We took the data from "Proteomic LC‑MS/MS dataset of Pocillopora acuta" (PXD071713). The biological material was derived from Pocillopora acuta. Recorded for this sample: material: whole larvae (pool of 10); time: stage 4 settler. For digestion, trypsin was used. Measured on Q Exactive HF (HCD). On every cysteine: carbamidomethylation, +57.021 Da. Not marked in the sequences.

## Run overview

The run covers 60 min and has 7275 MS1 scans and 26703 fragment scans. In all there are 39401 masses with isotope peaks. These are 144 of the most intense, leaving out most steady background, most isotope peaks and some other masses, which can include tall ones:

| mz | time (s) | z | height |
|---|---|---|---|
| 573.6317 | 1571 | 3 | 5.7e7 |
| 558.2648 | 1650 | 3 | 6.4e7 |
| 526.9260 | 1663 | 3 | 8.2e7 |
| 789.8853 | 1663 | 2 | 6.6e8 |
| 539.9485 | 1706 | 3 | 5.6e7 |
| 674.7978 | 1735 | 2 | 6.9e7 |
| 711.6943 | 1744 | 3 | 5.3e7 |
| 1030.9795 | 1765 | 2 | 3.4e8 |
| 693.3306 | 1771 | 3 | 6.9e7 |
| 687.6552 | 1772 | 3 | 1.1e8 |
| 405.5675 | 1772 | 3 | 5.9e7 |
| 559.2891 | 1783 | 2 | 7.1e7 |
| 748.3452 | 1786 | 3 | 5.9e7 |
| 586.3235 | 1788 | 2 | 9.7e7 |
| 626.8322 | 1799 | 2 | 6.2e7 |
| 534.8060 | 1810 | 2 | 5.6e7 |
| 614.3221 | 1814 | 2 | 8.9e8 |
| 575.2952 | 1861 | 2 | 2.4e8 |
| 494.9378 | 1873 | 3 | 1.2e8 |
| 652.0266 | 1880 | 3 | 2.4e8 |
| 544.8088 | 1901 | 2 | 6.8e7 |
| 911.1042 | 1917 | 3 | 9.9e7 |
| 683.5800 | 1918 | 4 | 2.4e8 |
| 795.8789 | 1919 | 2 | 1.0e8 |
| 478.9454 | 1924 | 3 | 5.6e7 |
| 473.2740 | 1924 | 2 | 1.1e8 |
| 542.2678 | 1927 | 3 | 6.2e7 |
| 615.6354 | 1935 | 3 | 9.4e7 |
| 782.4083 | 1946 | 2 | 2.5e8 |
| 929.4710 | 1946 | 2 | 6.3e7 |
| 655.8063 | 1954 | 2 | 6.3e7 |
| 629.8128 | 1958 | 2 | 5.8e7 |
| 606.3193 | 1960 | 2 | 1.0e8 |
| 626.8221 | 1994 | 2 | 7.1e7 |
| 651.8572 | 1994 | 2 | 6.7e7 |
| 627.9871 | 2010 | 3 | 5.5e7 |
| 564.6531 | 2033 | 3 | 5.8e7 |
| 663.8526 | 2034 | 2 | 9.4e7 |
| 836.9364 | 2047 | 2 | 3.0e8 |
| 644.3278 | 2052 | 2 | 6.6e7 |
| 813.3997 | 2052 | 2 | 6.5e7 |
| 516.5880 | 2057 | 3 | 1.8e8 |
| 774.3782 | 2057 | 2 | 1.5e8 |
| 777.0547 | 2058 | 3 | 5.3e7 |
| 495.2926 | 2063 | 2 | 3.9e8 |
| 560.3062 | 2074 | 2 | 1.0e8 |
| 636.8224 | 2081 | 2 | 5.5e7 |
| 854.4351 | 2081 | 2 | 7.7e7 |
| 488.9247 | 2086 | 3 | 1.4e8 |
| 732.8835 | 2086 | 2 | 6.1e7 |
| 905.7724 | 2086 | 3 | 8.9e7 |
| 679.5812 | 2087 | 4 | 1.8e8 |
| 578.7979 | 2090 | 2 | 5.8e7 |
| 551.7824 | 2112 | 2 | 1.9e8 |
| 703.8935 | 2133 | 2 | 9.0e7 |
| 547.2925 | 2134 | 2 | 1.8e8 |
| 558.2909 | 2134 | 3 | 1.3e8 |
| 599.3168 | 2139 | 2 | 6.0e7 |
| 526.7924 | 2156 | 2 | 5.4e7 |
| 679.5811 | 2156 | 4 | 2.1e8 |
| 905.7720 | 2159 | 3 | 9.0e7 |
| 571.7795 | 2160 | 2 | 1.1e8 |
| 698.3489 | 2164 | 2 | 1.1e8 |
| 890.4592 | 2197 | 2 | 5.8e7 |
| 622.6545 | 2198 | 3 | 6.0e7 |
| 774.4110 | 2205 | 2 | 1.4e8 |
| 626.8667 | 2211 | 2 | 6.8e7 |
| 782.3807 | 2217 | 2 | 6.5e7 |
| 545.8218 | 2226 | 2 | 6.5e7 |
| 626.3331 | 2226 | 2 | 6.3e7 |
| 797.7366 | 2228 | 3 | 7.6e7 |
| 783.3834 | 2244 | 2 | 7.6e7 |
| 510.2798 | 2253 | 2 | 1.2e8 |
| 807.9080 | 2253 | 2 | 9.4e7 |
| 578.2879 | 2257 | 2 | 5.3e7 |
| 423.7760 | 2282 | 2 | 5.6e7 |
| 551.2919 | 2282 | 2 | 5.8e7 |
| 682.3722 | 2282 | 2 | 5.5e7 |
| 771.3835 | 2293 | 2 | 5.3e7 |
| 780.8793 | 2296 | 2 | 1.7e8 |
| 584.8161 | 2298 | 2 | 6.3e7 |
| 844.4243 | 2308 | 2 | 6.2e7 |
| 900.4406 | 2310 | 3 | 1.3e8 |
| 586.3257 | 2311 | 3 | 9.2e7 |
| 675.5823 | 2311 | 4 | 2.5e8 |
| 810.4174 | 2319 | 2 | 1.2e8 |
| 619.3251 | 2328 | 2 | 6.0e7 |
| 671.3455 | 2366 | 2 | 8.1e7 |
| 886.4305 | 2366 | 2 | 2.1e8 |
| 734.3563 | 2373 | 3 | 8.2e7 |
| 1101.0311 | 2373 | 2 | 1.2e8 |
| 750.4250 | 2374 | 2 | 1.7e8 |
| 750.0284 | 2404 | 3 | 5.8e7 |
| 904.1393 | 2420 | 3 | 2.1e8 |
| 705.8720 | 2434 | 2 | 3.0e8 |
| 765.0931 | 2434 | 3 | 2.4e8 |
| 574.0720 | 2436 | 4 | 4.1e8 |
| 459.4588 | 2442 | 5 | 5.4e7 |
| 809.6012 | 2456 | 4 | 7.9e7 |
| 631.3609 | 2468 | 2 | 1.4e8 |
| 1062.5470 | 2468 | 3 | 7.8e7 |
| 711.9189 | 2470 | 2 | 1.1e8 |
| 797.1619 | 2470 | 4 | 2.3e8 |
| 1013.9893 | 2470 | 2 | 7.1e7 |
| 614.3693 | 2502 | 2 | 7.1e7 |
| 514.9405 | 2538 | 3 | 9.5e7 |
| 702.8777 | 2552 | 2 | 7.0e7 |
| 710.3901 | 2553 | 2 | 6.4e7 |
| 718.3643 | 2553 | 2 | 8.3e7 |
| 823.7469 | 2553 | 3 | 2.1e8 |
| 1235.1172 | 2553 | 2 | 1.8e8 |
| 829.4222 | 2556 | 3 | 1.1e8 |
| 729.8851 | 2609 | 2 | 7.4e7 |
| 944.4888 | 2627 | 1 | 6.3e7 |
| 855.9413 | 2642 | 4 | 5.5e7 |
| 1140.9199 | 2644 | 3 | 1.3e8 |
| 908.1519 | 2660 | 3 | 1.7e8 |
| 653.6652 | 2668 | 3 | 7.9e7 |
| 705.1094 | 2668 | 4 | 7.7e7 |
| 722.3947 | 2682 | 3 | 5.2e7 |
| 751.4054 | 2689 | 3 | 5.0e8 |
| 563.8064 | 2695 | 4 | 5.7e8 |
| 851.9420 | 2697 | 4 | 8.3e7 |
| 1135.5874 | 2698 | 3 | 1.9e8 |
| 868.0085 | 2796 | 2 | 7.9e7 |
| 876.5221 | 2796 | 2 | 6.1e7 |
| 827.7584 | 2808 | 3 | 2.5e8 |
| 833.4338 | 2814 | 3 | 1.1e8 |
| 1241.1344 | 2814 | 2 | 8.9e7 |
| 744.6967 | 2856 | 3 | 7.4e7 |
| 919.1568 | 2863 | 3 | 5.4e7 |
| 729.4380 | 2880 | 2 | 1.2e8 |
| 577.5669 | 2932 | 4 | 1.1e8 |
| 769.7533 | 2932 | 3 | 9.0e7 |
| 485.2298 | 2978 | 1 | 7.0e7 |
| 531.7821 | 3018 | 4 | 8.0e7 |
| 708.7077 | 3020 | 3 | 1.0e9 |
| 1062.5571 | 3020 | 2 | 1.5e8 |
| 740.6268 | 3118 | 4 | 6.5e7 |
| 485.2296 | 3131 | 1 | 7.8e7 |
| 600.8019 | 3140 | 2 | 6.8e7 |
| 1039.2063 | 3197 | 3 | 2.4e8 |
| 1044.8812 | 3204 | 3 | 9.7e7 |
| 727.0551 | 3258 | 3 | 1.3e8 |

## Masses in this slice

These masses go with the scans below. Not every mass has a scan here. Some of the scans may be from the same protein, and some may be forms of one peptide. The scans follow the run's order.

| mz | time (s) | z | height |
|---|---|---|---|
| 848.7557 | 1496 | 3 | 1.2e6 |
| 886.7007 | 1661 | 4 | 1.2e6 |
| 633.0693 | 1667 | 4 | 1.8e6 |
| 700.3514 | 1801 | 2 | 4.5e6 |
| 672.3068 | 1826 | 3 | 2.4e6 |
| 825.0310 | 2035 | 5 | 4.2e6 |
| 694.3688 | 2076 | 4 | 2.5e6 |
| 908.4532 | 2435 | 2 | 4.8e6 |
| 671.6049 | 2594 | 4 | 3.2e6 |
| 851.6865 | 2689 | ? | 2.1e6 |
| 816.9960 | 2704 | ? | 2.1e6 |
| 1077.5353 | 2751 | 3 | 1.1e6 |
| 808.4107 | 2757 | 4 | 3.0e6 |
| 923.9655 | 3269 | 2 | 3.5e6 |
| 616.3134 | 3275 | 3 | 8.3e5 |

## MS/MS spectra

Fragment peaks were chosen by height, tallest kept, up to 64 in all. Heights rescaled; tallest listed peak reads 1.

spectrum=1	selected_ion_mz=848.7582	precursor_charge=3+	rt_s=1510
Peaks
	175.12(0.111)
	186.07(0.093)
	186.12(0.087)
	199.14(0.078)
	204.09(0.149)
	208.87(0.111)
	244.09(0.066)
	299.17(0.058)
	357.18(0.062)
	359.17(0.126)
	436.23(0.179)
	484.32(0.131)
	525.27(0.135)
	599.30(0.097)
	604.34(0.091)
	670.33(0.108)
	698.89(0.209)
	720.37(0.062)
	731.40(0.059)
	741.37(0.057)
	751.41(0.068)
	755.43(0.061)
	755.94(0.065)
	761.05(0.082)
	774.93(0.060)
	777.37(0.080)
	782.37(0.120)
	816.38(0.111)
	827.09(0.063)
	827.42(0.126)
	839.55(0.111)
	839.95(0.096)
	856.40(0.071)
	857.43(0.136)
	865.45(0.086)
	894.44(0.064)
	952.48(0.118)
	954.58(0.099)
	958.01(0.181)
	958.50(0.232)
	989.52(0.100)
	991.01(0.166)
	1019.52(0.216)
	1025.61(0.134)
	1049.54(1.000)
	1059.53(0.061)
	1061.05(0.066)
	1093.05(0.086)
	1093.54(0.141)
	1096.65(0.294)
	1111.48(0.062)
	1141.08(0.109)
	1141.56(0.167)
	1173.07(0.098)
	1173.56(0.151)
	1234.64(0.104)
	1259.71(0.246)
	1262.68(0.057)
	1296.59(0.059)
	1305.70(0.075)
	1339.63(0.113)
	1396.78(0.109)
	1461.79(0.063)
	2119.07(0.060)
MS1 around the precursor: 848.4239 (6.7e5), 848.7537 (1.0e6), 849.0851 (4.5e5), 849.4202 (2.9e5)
Assignment: VVCM(+15.99)GPGLHDGVAGKPSNFTINTR isolated at M+1, 0.99
Explained peaks: 175.12 -> y1, 199.14 -> b2, 359.17 -> b3, 525.27 -> y9++, 604.34 -> y5, 731.40 -> y14++, 751.41 -> y6, 782.37 -> y22+++, 827.09 -> p-CH4SO+++, 827.42 -> p-CH4SO+++ 13C, 857.43 -> y16++, 865.45 -> y7, 952.48 -> y8, 991.01 -> y19++, 1019.52 -> y20++, 1049.54 -> y9, 1061.05 -> y21-CH4SO++, 1093.05 -> y21++, 1093.54 -> y21++ 13C, 1173.07 -> y22++, 1234.64 -> y11, 1305.70 -> y12, 1461.79 -> y14

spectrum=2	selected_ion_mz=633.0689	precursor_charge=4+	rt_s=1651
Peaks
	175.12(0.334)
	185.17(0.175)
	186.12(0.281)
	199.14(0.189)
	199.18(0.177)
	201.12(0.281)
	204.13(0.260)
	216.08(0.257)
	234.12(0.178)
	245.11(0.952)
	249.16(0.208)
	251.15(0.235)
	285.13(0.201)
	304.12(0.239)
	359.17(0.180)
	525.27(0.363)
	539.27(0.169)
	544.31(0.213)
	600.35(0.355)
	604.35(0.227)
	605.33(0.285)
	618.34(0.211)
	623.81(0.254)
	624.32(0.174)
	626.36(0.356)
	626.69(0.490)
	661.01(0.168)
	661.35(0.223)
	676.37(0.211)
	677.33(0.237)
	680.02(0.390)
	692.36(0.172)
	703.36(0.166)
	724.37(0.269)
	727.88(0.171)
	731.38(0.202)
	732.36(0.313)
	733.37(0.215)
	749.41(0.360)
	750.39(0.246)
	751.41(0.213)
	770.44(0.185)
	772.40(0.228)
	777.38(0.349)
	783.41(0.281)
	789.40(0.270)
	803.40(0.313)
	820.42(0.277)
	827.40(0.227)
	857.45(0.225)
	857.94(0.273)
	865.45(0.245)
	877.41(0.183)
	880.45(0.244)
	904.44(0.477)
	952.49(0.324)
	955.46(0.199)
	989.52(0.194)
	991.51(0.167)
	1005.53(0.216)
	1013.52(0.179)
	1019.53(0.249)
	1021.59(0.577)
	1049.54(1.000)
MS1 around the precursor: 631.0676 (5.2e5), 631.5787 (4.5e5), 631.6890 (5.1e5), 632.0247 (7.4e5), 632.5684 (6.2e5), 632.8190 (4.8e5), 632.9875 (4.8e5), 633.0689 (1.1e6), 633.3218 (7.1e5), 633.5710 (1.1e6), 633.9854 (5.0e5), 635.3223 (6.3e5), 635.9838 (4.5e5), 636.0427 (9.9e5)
Assignment: VVCMGPGLHDGVAGKPSNFTINTR isolated at M+2, 0.90
Explained peaks: 175.12 -> y1, 199.14 -> b2, 359.17 -> b3, 525.27 -> y9++, 661.01 -> y19+++, 661.35 -> y19+++ 13C, 680.02 -> y20+++, 751.41 -> y6, 857.45 -> y16++, 865.45 -> y7, 952.49 -> y8, 1019.53 -> y20++, 1049.54 -> y9

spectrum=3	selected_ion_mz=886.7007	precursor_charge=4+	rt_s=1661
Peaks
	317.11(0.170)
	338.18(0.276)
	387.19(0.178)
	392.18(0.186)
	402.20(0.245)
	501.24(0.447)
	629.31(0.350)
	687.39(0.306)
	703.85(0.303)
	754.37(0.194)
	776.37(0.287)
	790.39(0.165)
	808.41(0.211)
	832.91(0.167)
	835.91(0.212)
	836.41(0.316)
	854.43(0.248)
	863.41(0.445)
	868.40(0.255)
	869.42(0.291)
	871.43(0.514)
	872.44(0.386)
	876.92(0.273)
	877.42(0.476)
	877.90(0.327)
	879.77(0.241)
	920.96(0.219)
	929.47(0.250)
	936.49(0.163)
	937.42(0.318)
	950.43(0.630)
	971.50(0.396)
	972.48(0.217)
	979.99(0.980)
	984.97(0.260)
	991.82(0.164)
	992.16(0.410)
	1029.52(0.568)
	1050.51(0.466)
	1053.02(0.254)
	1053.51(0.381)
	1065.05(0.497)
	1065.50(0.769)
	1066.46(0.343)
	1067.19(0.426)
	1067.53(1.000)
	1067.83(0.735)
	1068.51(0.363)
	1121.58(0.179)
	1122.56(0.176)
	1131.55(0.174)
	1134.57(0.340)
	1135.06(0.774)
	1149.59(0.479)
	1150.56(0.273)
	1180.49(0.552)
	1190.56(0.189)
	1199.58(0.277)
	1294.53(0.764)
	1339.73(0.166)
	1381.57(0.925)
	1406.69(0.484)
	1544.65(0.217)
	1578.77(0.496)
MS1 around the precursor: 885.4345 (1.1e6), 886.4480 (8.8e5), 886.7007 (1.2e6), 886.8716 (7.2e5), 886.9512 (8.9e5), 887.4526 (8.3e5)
Assignment: TLKPEPVSEKGDGVYTVAYTPEDEGRYTVNVK isolated at M+2, 0.90
Explained peaks: 703.85 -> y12++, 754.37 -> y13++, 835.91 -> y14++, 836.41 -> y14++ 13C, 854.43 -> y23+++, 869.42 -> b24+++, 871.43 -> y15++, 920.96 -> y16++, 936.49 -> b18++, 971.50 -> y17++, 991.82 -> y27+++, 992.16 -> y27+++ 13C, 1053.02 -> y18++, 1067.19 -> y29+++, 1067.53 -> y29+++ 13C, 1122.56 -> y20-NH3++, 1406.69 -> y12

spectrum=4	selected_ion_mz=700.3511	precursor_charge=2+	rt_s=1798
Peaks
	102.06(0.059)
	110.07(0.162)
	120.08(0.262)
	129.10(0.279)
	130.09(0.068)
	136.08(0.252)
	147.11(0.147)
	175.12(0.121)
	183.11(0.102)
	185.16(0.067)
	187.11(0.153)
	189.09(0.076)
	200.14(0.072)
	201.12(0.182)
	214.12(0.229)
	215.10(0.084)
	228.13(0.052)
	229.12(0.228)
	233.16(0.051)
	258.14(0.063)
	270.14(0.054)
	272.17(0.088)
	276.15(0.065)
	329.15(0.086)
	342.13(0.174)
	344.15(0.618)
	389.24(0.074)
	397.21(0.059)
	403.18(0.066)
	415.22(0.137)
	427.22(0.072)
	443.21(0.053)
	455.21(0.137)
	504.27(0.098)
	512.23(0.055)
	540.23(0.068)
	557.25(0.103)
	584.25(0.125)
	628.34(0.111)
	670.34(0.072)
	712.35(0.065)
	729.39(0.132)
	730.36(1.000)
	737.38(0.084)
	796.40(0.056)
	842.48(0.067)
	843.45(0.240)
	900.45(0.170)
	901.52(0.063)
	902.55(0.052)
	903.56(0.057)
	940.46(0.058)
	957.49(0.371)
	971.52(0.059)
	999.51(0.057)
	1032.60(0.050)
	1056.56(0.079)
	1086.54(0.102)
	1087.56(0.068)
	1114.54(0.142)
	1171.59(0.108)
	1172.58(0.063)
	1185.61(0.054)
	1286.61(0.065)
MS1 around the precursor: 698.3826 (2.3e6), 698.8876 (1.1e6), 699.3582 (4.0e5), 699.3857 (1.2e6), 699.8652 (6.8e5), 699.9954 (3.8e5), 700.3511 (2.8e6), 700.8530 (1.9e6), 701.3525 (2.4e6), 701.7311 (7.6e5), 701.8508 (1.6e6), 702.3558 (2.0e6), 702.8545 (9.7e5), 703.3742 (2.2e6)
Assignment: LDDVNLPEDIEK, 0.99
Explained peaks: 102.06 -> immonium E, 129.10 -> y1-H2O, 130.09 -> y1-NH3, 147.11 -> y1, 187.11 -> internal DV-CO, 200.14 -> internal NL-CO, 201.12 -> a2, 214.12 -> internal VN, 215.10 -> internal DV, 228.13 -> internal NL, 229.12 -> b2, 258.14 -> y2-H2O, 276.15 -> y2, 329.15 -> internal DVN, 342.13 -> internal PED, 344.15 -> b3, 389.24 -> y3, 415.22 -> a4, 443.21 -> b4, 455.21 -> internal LPED, 504.27 -> y4, 540.23 -> b5-NH3, 557.25 -> b5, 584.25 -> internal PEDIE, 670.34 -> b6, 712.35 -> y6-H2O, 730.36 -> y6, 843.45 -> y7, 940.46 -> y8-NH3, 957.49 -> y8, 1056.56 -> y9, 1171.59 -> y10, 1286.61 -> y11

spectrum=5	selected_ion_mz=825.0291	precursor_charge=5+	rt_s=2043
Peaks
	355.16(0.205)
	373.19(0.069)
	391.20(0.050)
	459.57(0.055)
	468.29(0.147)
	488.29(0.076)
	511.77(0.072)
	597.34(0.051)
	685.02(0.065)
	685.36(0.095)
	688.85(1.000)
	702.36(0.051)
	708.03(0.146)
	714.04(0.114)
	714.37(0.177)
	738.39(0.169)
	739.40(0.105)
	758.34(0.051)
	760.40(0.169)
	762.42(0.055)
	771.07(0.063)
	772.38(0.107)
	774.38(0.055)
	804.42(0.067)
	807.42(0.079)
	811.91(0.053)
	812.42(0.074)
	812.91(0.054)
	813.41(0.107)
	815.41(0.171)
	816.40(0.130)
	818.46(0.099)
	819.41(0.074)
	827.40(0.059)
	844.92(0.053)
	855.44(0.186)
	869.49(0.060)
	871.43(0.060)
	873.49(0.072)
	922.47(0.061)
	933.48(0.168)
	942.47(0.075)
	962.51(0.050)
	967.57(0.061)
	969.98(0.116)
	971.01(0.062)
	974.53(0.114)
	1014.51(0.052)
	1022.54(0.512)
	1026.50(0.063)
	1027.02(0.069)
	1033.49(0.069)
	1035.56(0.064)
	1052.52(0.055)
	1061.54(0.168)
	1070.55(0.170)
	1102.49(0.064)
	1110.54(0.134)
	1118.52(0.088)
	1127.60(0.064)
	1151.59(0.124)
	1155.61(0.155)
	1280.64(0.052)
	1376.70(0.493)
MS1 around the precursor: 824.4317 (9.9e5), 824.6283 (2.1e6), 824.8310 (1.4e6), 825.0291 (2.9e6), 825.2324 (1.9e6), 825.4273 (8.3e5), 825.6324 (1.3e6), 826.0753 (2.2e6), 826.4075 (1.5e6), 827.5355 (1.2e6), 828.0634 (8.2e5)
Assignment: RPNSTKEEPLKLEITSDNSLGVSFVPQEPGEHQISVR isolated at M+3, 0.90
Explained peaks: 355.16 -> internal PQE, 391.20 -> internal GVSF, 459.57 -> y12+++, 511.77 -> y9++, 685.02 -> b18+++, 685.36 -> b18+++ 13C, 688.85 -> y12++, 714.04 -> b19+++, 714.37 -> b19+++ 13C, 738.39 -> y13++, 811.91 -> y14++, 812.42 -> y14++ 13C, 818.46 -> b14++, 855.44 -> y15++, 933.48 -> y17++, 942.47 -> b8, 1022.54 -> y9, 1061.54 -> b19-H2O++, 1070.55 -> b19++, 1151.59 -> y10, 1155.61 -> b21++, 1376.70 -> y12

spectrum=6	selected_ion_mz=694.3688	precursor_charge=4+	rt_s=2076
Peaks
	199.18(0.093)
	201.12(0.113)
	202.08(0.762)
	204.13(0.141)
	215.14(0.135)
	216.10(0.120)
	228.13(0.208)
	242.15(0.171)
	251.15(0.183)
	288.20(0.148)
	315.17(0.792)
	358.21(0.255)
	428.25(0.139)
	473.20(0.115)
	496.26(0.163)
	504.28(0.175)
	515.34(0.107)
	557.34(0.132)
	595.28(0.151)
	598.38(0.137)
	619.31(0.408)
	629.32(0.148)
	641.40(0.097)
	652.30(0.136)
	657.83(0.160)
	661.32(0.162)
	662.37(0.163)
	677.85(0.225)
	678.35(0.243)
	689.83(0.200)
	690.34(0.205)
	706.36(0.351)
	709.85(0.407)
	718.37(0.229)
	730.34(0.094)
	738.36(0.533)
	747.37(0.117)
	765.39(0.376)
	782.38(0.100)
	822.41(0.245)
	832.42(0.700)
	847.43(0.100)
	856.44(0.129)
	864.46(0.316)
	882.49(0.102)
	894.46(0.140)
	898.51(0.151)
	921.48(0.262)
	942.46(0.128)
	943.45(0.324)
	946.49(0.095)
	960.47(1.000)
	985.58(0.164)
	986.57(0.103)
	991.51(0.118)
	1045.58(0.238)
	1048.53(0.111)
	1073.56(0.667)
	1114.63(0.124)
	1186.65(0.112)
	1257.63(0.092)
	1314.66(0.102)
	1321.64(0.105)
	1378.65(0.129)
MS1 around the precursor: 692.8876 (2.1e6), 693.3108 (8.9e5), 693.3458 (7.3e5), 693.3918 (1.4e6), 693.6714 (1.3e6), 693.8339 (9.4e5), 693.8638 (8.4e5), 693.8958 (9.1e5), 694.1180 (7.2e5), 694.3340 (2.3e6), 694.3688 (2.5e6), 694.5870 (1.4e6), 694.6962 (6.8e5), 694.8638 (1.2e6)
Assignment: VQVKPSGDASKVEIDGLGPDDTFLVGK isolated at M+3, 0.60
Explained peaks: 204.13 -> y2, 228.13 -> b2, 496.26 -> y9++, 864.46 -> b9-H2O, 894.46 -> y8, 991.51 -> y9, 1048.53 -> y10

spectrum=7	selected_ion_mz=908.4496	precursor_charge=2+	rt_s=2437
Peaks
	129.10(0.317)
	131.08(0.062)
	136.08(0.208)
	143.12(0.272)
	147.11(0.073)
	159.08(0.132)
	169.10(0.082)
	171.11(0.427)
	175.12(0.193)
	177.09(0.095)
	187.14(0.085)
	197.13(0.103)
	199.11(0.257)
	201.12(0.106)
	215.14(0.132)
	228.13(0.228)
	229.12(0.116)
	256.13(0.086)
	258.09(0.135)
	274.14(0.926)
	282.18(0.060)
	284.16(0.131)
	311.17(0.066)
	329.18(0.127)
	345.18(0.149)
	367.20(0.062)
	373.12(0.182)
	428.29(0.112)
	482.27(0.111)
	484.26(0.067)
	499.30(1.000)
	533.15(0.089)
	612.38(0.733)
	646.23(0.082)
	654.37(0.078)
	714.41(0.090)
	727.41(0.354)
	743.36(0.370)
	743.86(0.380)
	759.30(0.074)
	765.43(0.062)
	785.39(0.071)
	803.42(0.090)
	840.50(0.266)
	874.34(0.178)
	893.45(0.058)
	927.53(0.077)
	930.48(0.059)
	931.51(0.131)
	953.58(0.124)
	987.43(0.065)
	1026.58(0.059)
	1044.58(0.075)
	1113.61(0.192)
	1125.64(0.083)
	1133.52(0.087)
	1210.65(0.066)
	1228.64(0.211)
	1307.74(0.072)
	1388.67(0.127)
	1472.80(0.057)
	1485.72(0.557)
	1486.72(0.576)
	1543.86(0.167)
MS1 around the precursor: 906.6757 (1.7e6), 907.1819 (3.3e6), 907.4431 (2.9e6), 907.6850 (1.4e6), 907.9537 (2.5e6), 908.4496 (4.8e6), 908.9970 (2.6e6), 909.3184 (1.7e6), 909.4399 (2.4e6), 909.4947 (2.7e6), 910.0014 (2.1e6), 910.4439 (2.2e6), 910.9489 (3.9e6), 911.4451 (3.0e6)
Assignment: AVGTPCDCLLDIPNLR isolated at M+2, 0.99
Explained peaks: 131.08 -> internal GT-CO, 143.12 -> a2, 159.08 -> internal GT, 171.11 -> b2, 175.12 -> y1, 199.11 -> internal TP, 201.12 -> internal LD-CO, 228.13 -> b3, 229.12 -> internal LD, 256.13 -> internal GTP, 258.09 -> internal PC, 311.17 -> b4-H2O, 329.18 -> b4, 373.12 -> internal PCD, 482.27 -> y4-NH3, 499.30 -> y4, 533.15 -> internal PCDC, 612.38 -> y5, 727.41 -> y6, 743.36 -> y12++, 743.86 -> y12++ 13C, 840.50 -> y7, 953.58 -> y8, 1113.61 -> y9, 1228.64 -> y10, 1388.67 -> y11, 1485.72 -> y12, 1486.72 -> y12 13C

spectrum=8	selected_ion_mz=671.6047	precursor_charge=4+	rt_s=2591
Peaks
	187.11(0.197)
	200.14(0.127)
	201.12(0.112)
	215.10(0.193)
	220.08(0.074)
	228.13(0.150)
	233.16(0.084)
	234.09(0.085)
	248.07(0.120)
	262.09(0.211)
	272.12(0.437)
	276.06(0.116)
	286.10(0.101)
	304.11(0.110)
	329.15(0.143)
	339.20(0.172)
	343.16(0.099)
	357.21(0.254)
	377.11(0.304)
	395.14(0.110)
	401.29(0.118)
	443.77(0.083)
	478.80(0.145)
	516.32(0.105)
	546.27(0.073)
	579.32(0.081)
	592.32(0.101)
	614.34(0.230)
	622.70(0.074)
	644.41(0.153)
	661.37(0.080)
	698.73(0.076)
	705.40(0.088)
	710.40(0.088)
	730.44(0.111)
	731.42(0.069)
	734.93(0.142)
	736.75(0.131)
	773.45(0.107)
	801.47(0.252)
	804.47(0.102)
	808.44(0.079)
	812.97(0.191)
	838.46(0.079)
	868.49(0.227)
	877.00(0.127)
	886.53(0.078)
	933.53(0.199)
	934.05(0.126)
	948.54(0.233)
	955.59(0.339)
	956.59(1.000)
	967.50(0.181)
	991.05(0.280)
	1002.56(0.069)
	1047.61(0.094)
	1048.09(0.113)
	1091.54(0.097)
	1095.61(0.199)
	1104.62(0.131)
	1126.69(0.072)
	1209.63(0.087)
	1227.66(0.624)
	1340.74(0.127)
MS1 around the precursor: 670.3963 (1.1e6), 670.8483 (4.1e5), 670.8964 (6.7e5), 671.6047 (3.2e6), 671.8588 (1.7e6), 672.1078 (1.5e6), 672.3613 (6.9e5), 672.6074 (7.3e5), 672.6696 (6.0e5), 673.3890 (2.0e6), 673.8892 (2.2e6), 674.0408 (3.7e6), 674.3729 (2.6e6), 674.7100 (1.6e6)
Assignment: TCDVNLDIQGVKLPEDLEKDLLR, 0.99
Explained peaks: 187.11 -> internal DV-CO, 200.14 -> internal NL-CO, 215.10 -> internal DV, 228.13 -> internal NL, 234.09 -> a2, 248.07 -> internal CD-CO, 262.09 -> b2, 276.06 -> internal CD, 329.15 -> internal DVN, 343.16 -> internal NLD, 357.21 -> internal KDL, 377.11 -> b3, 401.29 -> y3, 443.77 -> y7++, 516.32 -> y4, 614.34 -> y10++, 622.70 -> y16+++, 644.41 -> y5, 698.73 -> y18+++, 734.93 -> y12++, 736.75 -> y19+++, 773.45 -> y6, 812.97 -> y14++, 868.49 -> y15-NH3++, 877.00 -> y15++, 886.53 -> y7, 933.53 -> y16++, 991.05 -> y17++, 1047.61 -> y18++, 1095.61 -> y19-H2O++, 1104.62 -> y19++, 1227.66 -> y10, 1340.74 -> y11
Likely interfering peptide: FVIHNVQELEVLLM(+15.99)ANK/3 at m/z 671.70, with 592.32 -> y5, 705.40 -> y6, 710.40 -> b6, 804.47 -> y7, 838.46 -> b7, 967.50 -> b8, 1209.63 -> b10

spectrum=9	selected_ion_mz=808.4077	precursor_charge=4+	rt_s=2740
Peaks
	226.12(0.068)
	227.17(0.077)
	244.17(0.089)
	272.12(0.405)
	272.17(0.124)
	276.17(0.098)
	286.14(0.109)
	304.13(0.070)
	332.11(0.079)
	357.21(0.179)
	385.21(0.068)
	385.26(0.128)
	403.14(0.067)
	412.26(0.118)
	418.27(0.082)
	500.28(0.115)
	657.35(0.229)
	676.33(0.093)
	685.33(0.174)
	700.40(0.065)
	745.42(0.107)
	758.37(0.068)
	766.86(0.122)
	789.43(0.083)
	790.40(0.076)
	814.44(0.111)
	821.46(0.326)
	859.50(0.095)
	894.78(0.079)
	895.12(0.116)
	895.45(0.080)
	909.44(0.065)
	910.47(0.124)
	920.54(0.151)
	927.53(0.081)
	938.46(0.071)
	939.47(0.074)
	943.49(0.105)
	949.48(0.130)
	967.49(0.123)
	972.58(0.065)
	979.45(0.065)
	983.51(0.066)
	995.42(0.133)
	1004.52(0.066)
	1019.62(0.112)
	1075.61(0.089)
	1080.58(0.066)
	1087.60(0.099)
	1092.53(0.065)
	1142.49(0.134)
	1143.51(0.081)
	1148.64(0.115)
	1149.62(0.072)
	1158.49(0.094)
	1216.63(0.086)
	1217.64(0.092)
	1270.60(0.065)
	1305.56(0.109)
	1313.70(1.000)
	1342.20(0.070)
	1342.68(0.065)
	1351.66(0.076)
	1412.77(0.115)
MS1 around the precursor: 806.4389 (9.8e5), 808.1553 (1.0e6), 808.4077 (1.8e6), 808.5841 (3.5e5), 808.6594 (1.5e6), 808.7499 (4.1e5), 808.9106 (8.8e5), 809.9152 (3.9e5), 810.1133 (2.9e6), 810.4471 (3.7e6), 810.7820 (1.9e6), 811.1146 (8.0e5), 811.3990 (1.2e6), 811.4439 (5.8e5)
Assignment: VGDIYPVGHTCDLDFKVPEDINDLVGTLK isolated at M+1, 0.90
Explained peaks: 272.12 -> b3, 286.14 -> internal GDI, 357.21 -> a4, 385.21 -> b4, 418.27 -> y4, 657.35 -> y12++, 859.50 -> y8, 894.78 -> y24+++, 909.44 -> b16++, 938.46 -> b9, 972.58 -> y9, 1087.60 -> y10, 1216.63 -> y11, 1217.64 -> y11 13C, 1313.70 -> y12, 1412.77 -> y13

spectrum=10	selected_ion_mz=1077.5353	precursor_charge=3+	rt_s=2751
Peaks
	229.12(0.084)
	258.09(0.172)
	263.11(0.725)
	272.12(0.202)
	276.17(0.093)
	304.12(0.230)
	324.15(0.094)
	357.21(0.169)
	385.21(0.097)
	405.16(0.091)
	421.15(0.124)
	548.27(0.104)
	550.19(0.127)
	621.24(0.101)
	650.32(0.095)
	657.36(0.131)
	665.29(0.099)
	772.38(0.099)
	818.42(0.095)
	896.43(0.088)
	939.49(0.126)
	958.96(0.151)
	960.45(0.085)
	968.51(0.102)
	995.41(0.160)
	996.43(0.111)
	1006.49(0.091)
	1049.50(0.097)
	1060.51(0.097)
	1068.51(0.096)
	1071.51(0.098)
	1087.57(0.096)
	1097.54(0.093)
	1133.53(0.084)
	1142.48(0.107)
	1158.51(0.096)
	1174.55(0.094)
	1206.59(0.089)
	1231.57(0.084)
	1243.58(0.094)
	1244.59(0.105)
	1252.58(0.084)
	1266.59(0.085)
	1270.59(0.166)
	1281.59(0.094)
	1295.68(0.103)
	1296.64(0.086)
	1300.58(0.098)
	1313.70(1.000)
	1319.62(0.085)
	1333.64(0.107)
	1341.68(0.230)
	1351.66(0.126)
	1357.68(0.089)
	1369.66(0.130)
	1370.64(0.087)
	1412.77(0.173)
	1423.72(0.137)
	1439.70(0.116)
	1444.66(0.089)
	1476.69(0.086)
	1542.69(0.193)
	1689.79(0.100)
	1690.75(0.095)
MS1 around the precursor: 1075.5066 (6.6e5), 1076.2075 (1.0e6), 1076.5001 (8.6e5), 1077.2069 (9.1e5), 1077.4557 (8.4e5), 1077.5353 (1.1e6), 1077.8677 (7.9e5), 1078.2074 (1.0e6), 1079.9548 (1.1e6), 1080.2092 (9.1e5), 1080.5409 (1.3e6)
Assignment: VGDIYPVGHTCDLDFKVPEDINDLVGTLK isolated at M+1, 0.90
Explained peaks: 272.12 -> b3, 357.21 -> a4, 385.21 -> b4, 548.27 -> b5, 657.36 -> y12++, 958.96 -> b17++, 1206.59 -> y21-NH3++, 1295.68 -> y12-H2O, 1313.70 -> y12, 1341.68 -> y24++, 1412.77 -> y13, 1542.69 -> b14

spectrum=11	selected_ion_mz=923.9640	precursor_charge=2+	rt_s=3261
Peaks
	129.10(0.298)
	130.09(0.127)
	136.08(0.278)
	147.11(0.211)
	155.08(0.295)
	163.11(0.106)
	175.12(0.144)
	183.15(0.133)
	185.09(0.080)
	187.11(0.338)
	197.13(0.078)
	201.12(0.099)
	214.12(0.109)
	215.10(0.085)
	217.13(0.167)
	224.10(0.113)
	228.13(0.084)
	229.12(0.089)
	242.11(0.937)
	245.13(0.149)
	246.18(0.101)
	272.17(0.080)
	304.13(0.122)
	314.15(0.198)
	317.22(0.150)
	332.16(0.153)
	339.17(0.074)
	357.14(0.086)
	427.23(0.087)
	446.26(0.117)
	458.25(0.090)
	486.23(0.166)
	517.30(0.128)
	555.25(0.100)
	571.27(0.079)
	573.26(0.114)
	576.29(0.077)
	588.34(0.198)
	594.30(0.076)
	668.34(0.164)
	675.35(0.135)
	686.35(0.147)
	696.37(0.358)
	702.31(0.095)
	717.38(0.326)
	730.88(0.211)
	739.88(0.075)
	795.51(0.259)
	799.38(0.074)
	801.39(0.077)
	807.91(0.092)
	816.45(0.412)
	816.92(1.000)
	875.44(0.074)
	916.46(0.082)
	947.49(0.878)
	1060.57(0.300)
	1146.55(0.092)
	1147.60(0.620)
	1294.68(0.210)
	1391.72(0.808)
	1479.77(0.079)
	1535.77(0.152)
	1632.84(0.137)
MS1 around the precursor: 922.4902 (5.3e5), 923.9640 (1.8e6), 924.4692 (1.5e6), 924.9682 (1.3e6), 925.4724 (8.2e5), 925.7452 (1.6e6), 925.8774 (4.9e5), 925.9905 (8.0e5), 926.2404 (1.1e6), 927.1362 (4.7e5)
Assignment: DVPGSPFSIMVEAAEAVK, 0.99
Explained peaks: 129.10 -> y1-H2O, 130.09 -> y1-NH3, 147.11 -> y1, 155.08 -> internal PG, 185.09 -> internal SP, 187.11 -> a2, 197.13 -> internal VP, 201.12 -> internal SI, 215.10 -> b2, 217.13 -> internal PF-CO, 224.10 -> internal PGS-H2O, 229.12 -> internal VE, 242.11 -> internal PGS, 245.13 -> internal PF, 246.18 -> y2, 314.15 -> internal SPF-H2O, 317.22 -> y3, 332.16 -> internal SPF, 339.17 -> internal PGSP, 446.26 -> y4, 486.23 -> internal PGSPF, 517.30 -> y5, 573.26 -> internal PGSPFS, 576.29 -> internal PFSIM, 588.34 -> y6, 675.35 -> internal PFSIMV, 696.37 -> y13++, 717.38 -> y7, 730.88 -> y14-H2O++, 739.88 -> y14++, 807.91 -> y16-H2O++, 816.45 -> y8, 816.92 -> y16++, 947.49 -> y9, 1060.57 -> y10, 1147.60 -> y11, 1294.68 -> y12, 1391.72 -> y13, 1535.77 -> y15, 1632.84 -> y16

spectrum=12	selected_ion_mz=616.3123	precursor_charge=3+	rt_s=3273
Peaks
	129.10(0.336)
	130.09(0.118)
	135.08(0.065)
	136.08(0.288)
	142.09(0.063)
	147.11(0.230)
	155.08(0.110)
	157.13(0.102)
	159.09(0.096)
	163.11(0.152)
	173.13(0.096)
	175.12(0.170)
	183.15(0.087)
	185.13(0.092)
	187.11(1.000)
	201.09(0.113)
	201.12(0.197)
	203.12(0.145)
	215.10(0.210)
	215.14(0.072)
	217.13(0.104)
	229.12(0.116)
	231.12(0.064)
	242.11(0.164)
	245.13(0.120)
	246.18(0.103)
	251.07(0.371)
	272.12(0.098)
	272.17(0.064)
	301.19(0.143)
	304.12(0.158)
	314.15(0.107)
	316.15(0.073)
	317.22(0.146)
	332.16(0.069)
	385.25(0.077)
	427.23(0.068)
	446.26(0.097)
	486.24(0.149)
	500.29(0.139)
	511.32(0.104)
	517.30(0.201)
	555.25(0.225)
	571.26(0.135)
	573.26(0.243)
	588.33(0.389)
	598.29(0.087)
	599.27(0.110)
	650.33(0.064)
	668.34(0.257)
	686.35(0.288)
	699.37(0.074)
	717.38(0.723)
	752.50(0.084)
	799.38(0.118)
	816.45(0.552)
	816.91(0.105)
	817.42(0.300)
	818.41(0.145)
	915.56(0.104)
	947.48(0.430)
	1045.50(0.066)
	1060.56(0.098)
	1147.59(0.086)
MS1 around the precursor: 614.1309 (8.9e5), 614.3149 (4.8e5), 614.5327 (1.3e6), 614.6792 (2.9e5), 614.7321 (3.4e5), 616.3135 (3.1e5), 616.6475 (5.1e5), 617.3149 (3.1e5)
The same neutral mass as scan 11, in a different charge state and at about the same time. Shared peaks include scan 11's y5, y6, y7, y8, y9, y10, y11 and y16++.
Assignment: DVPGSPFSIMVEAAEAVK, 0.99
Explained peaks: 129.10 -> y1-H2O, 130.09 -> y1-NH3, 147.11 -> y1, 155.08 -> internal PG, 173.13 -> internal SI-CO, 187.11 -> a2, 201.09 -> internal EA, 201.12 -> internal SI, 203.12 -> internal MV-CO, 215.10 -> b2, 217.13 -> internal PF-CO, 229.12 -> internal VE, 231.12 -> internal MV, 242.11 -> internal PGS, 245.13 -> internal PF, 246.18 -> y2, 272.12 -> internal EAA, 314.15 -> internal SPF-H2O, 317.22 -> y3, 332.16 -> internal SPF, 446.26 -> y4, 486.24 -> internal PGSPF, 517.30 -> y5, 573.26 -> internal PGSPFS, 588.33 -> y6, 699.37 -> y7-H2O, 717.38 -> y7, 816.45 -> y8, 816.91 -> y16++, 947.48 -> y9, 1060.56 -> y10, 1147.59 -> y11

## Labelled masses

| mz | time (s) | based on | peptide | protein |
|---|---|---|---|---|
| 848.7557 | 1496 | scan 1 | VVCM(+15.99)GPGLHDGVAGKPSNFTINTR isolated at M+1 | Calponin-homology (CH) domain-containing protein (A0AAU9WHX4) |
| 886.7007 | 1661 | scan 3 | TLKPEPVSEKGDGVYTVAYTPEDEGRYTVNVK isolated at M+2 | Calponin-homology (CH) domain-containing protein (A0AAU9WHX4) |
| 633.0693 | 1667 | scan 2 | VVCMGPGLHDGVAGKPSNFTINTR isolated at M+2 | Calponin-homology (CH) domain-containing protein (A0AAU9WHX4) |
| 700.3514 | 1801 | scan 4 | LDDVNLPEDIEK | Calponin-homology (CH) domain-containing protein (A0AAU9WHX4) |
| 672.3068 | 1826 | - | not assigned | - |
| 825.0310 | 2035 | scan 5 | RPNSTKEEPLKLEITSDNSLGVSFVPQEPGEHQISVR isolated at M+3 | Calponin-homology (CH) domain-containing protein (A0AAU9WHX4) |
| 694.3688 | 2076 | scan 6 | VQVKPSGDASKVEIDGLGPDDTFLVGK isolated at M+3 (uncertain) | Calponin-homology (CH) domain-containing protein (A0AAU9WHX4), if the peptide is right |
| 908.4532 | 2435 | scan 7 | AVGTPCDCLLDIPNLR isolated at M+2 | Calponin-homology (CH) domain-containing protein (A0AAU9WHX4) |
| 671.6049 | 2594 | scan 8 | TCDVNLDIQGVKLPEDLEKDLLR | Calponin-homology (CH) domain-containing protein (A0AAU9WHX4) |
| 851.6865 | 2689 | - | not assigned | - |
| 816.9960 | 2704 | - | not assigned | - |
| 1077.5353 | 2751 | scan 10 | VGDIYPVGHTCDLDFKVPEDINDLVGTLK isolated at M+1 | Calponin-homology (CH) domain-containing protein (A0AAU9WHX4) |
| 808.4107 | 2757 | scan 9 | VGDIYPVGHTCDLDFKVPEDINDLVGTLK isolated at M+1 | Calponin-homology (CH) domain-containing protein (A0AAU9WHX4) |
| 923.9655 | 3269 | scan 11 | DVPGSPFSIMVEAAEAVK | Calponin-homology (CH) domain-containing protein (A0AAU9WHX4) |
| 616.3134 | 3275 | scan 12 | DVPGSPFSIMVEAAEAVK | Calponin-homology (CH) domain-containing protein (A0AAU9WHX4) |

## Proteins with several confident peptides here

- Scans 1, 2, 3, 4, 5, 7, 8, 9, 10, 11 and 12: 8 peptides of Calponin-homology (CH) domain-containing protein (PMEA_00004799, A0AAU9WHX4, Pocillopora meandrina). These scans cover residues 1446-1477, 1977-2005, 2079-2090, 2254-2276, 2281-2317, 2327-2360 and 2526-2549 of its 3118 residues. Scan 6 may belong here too.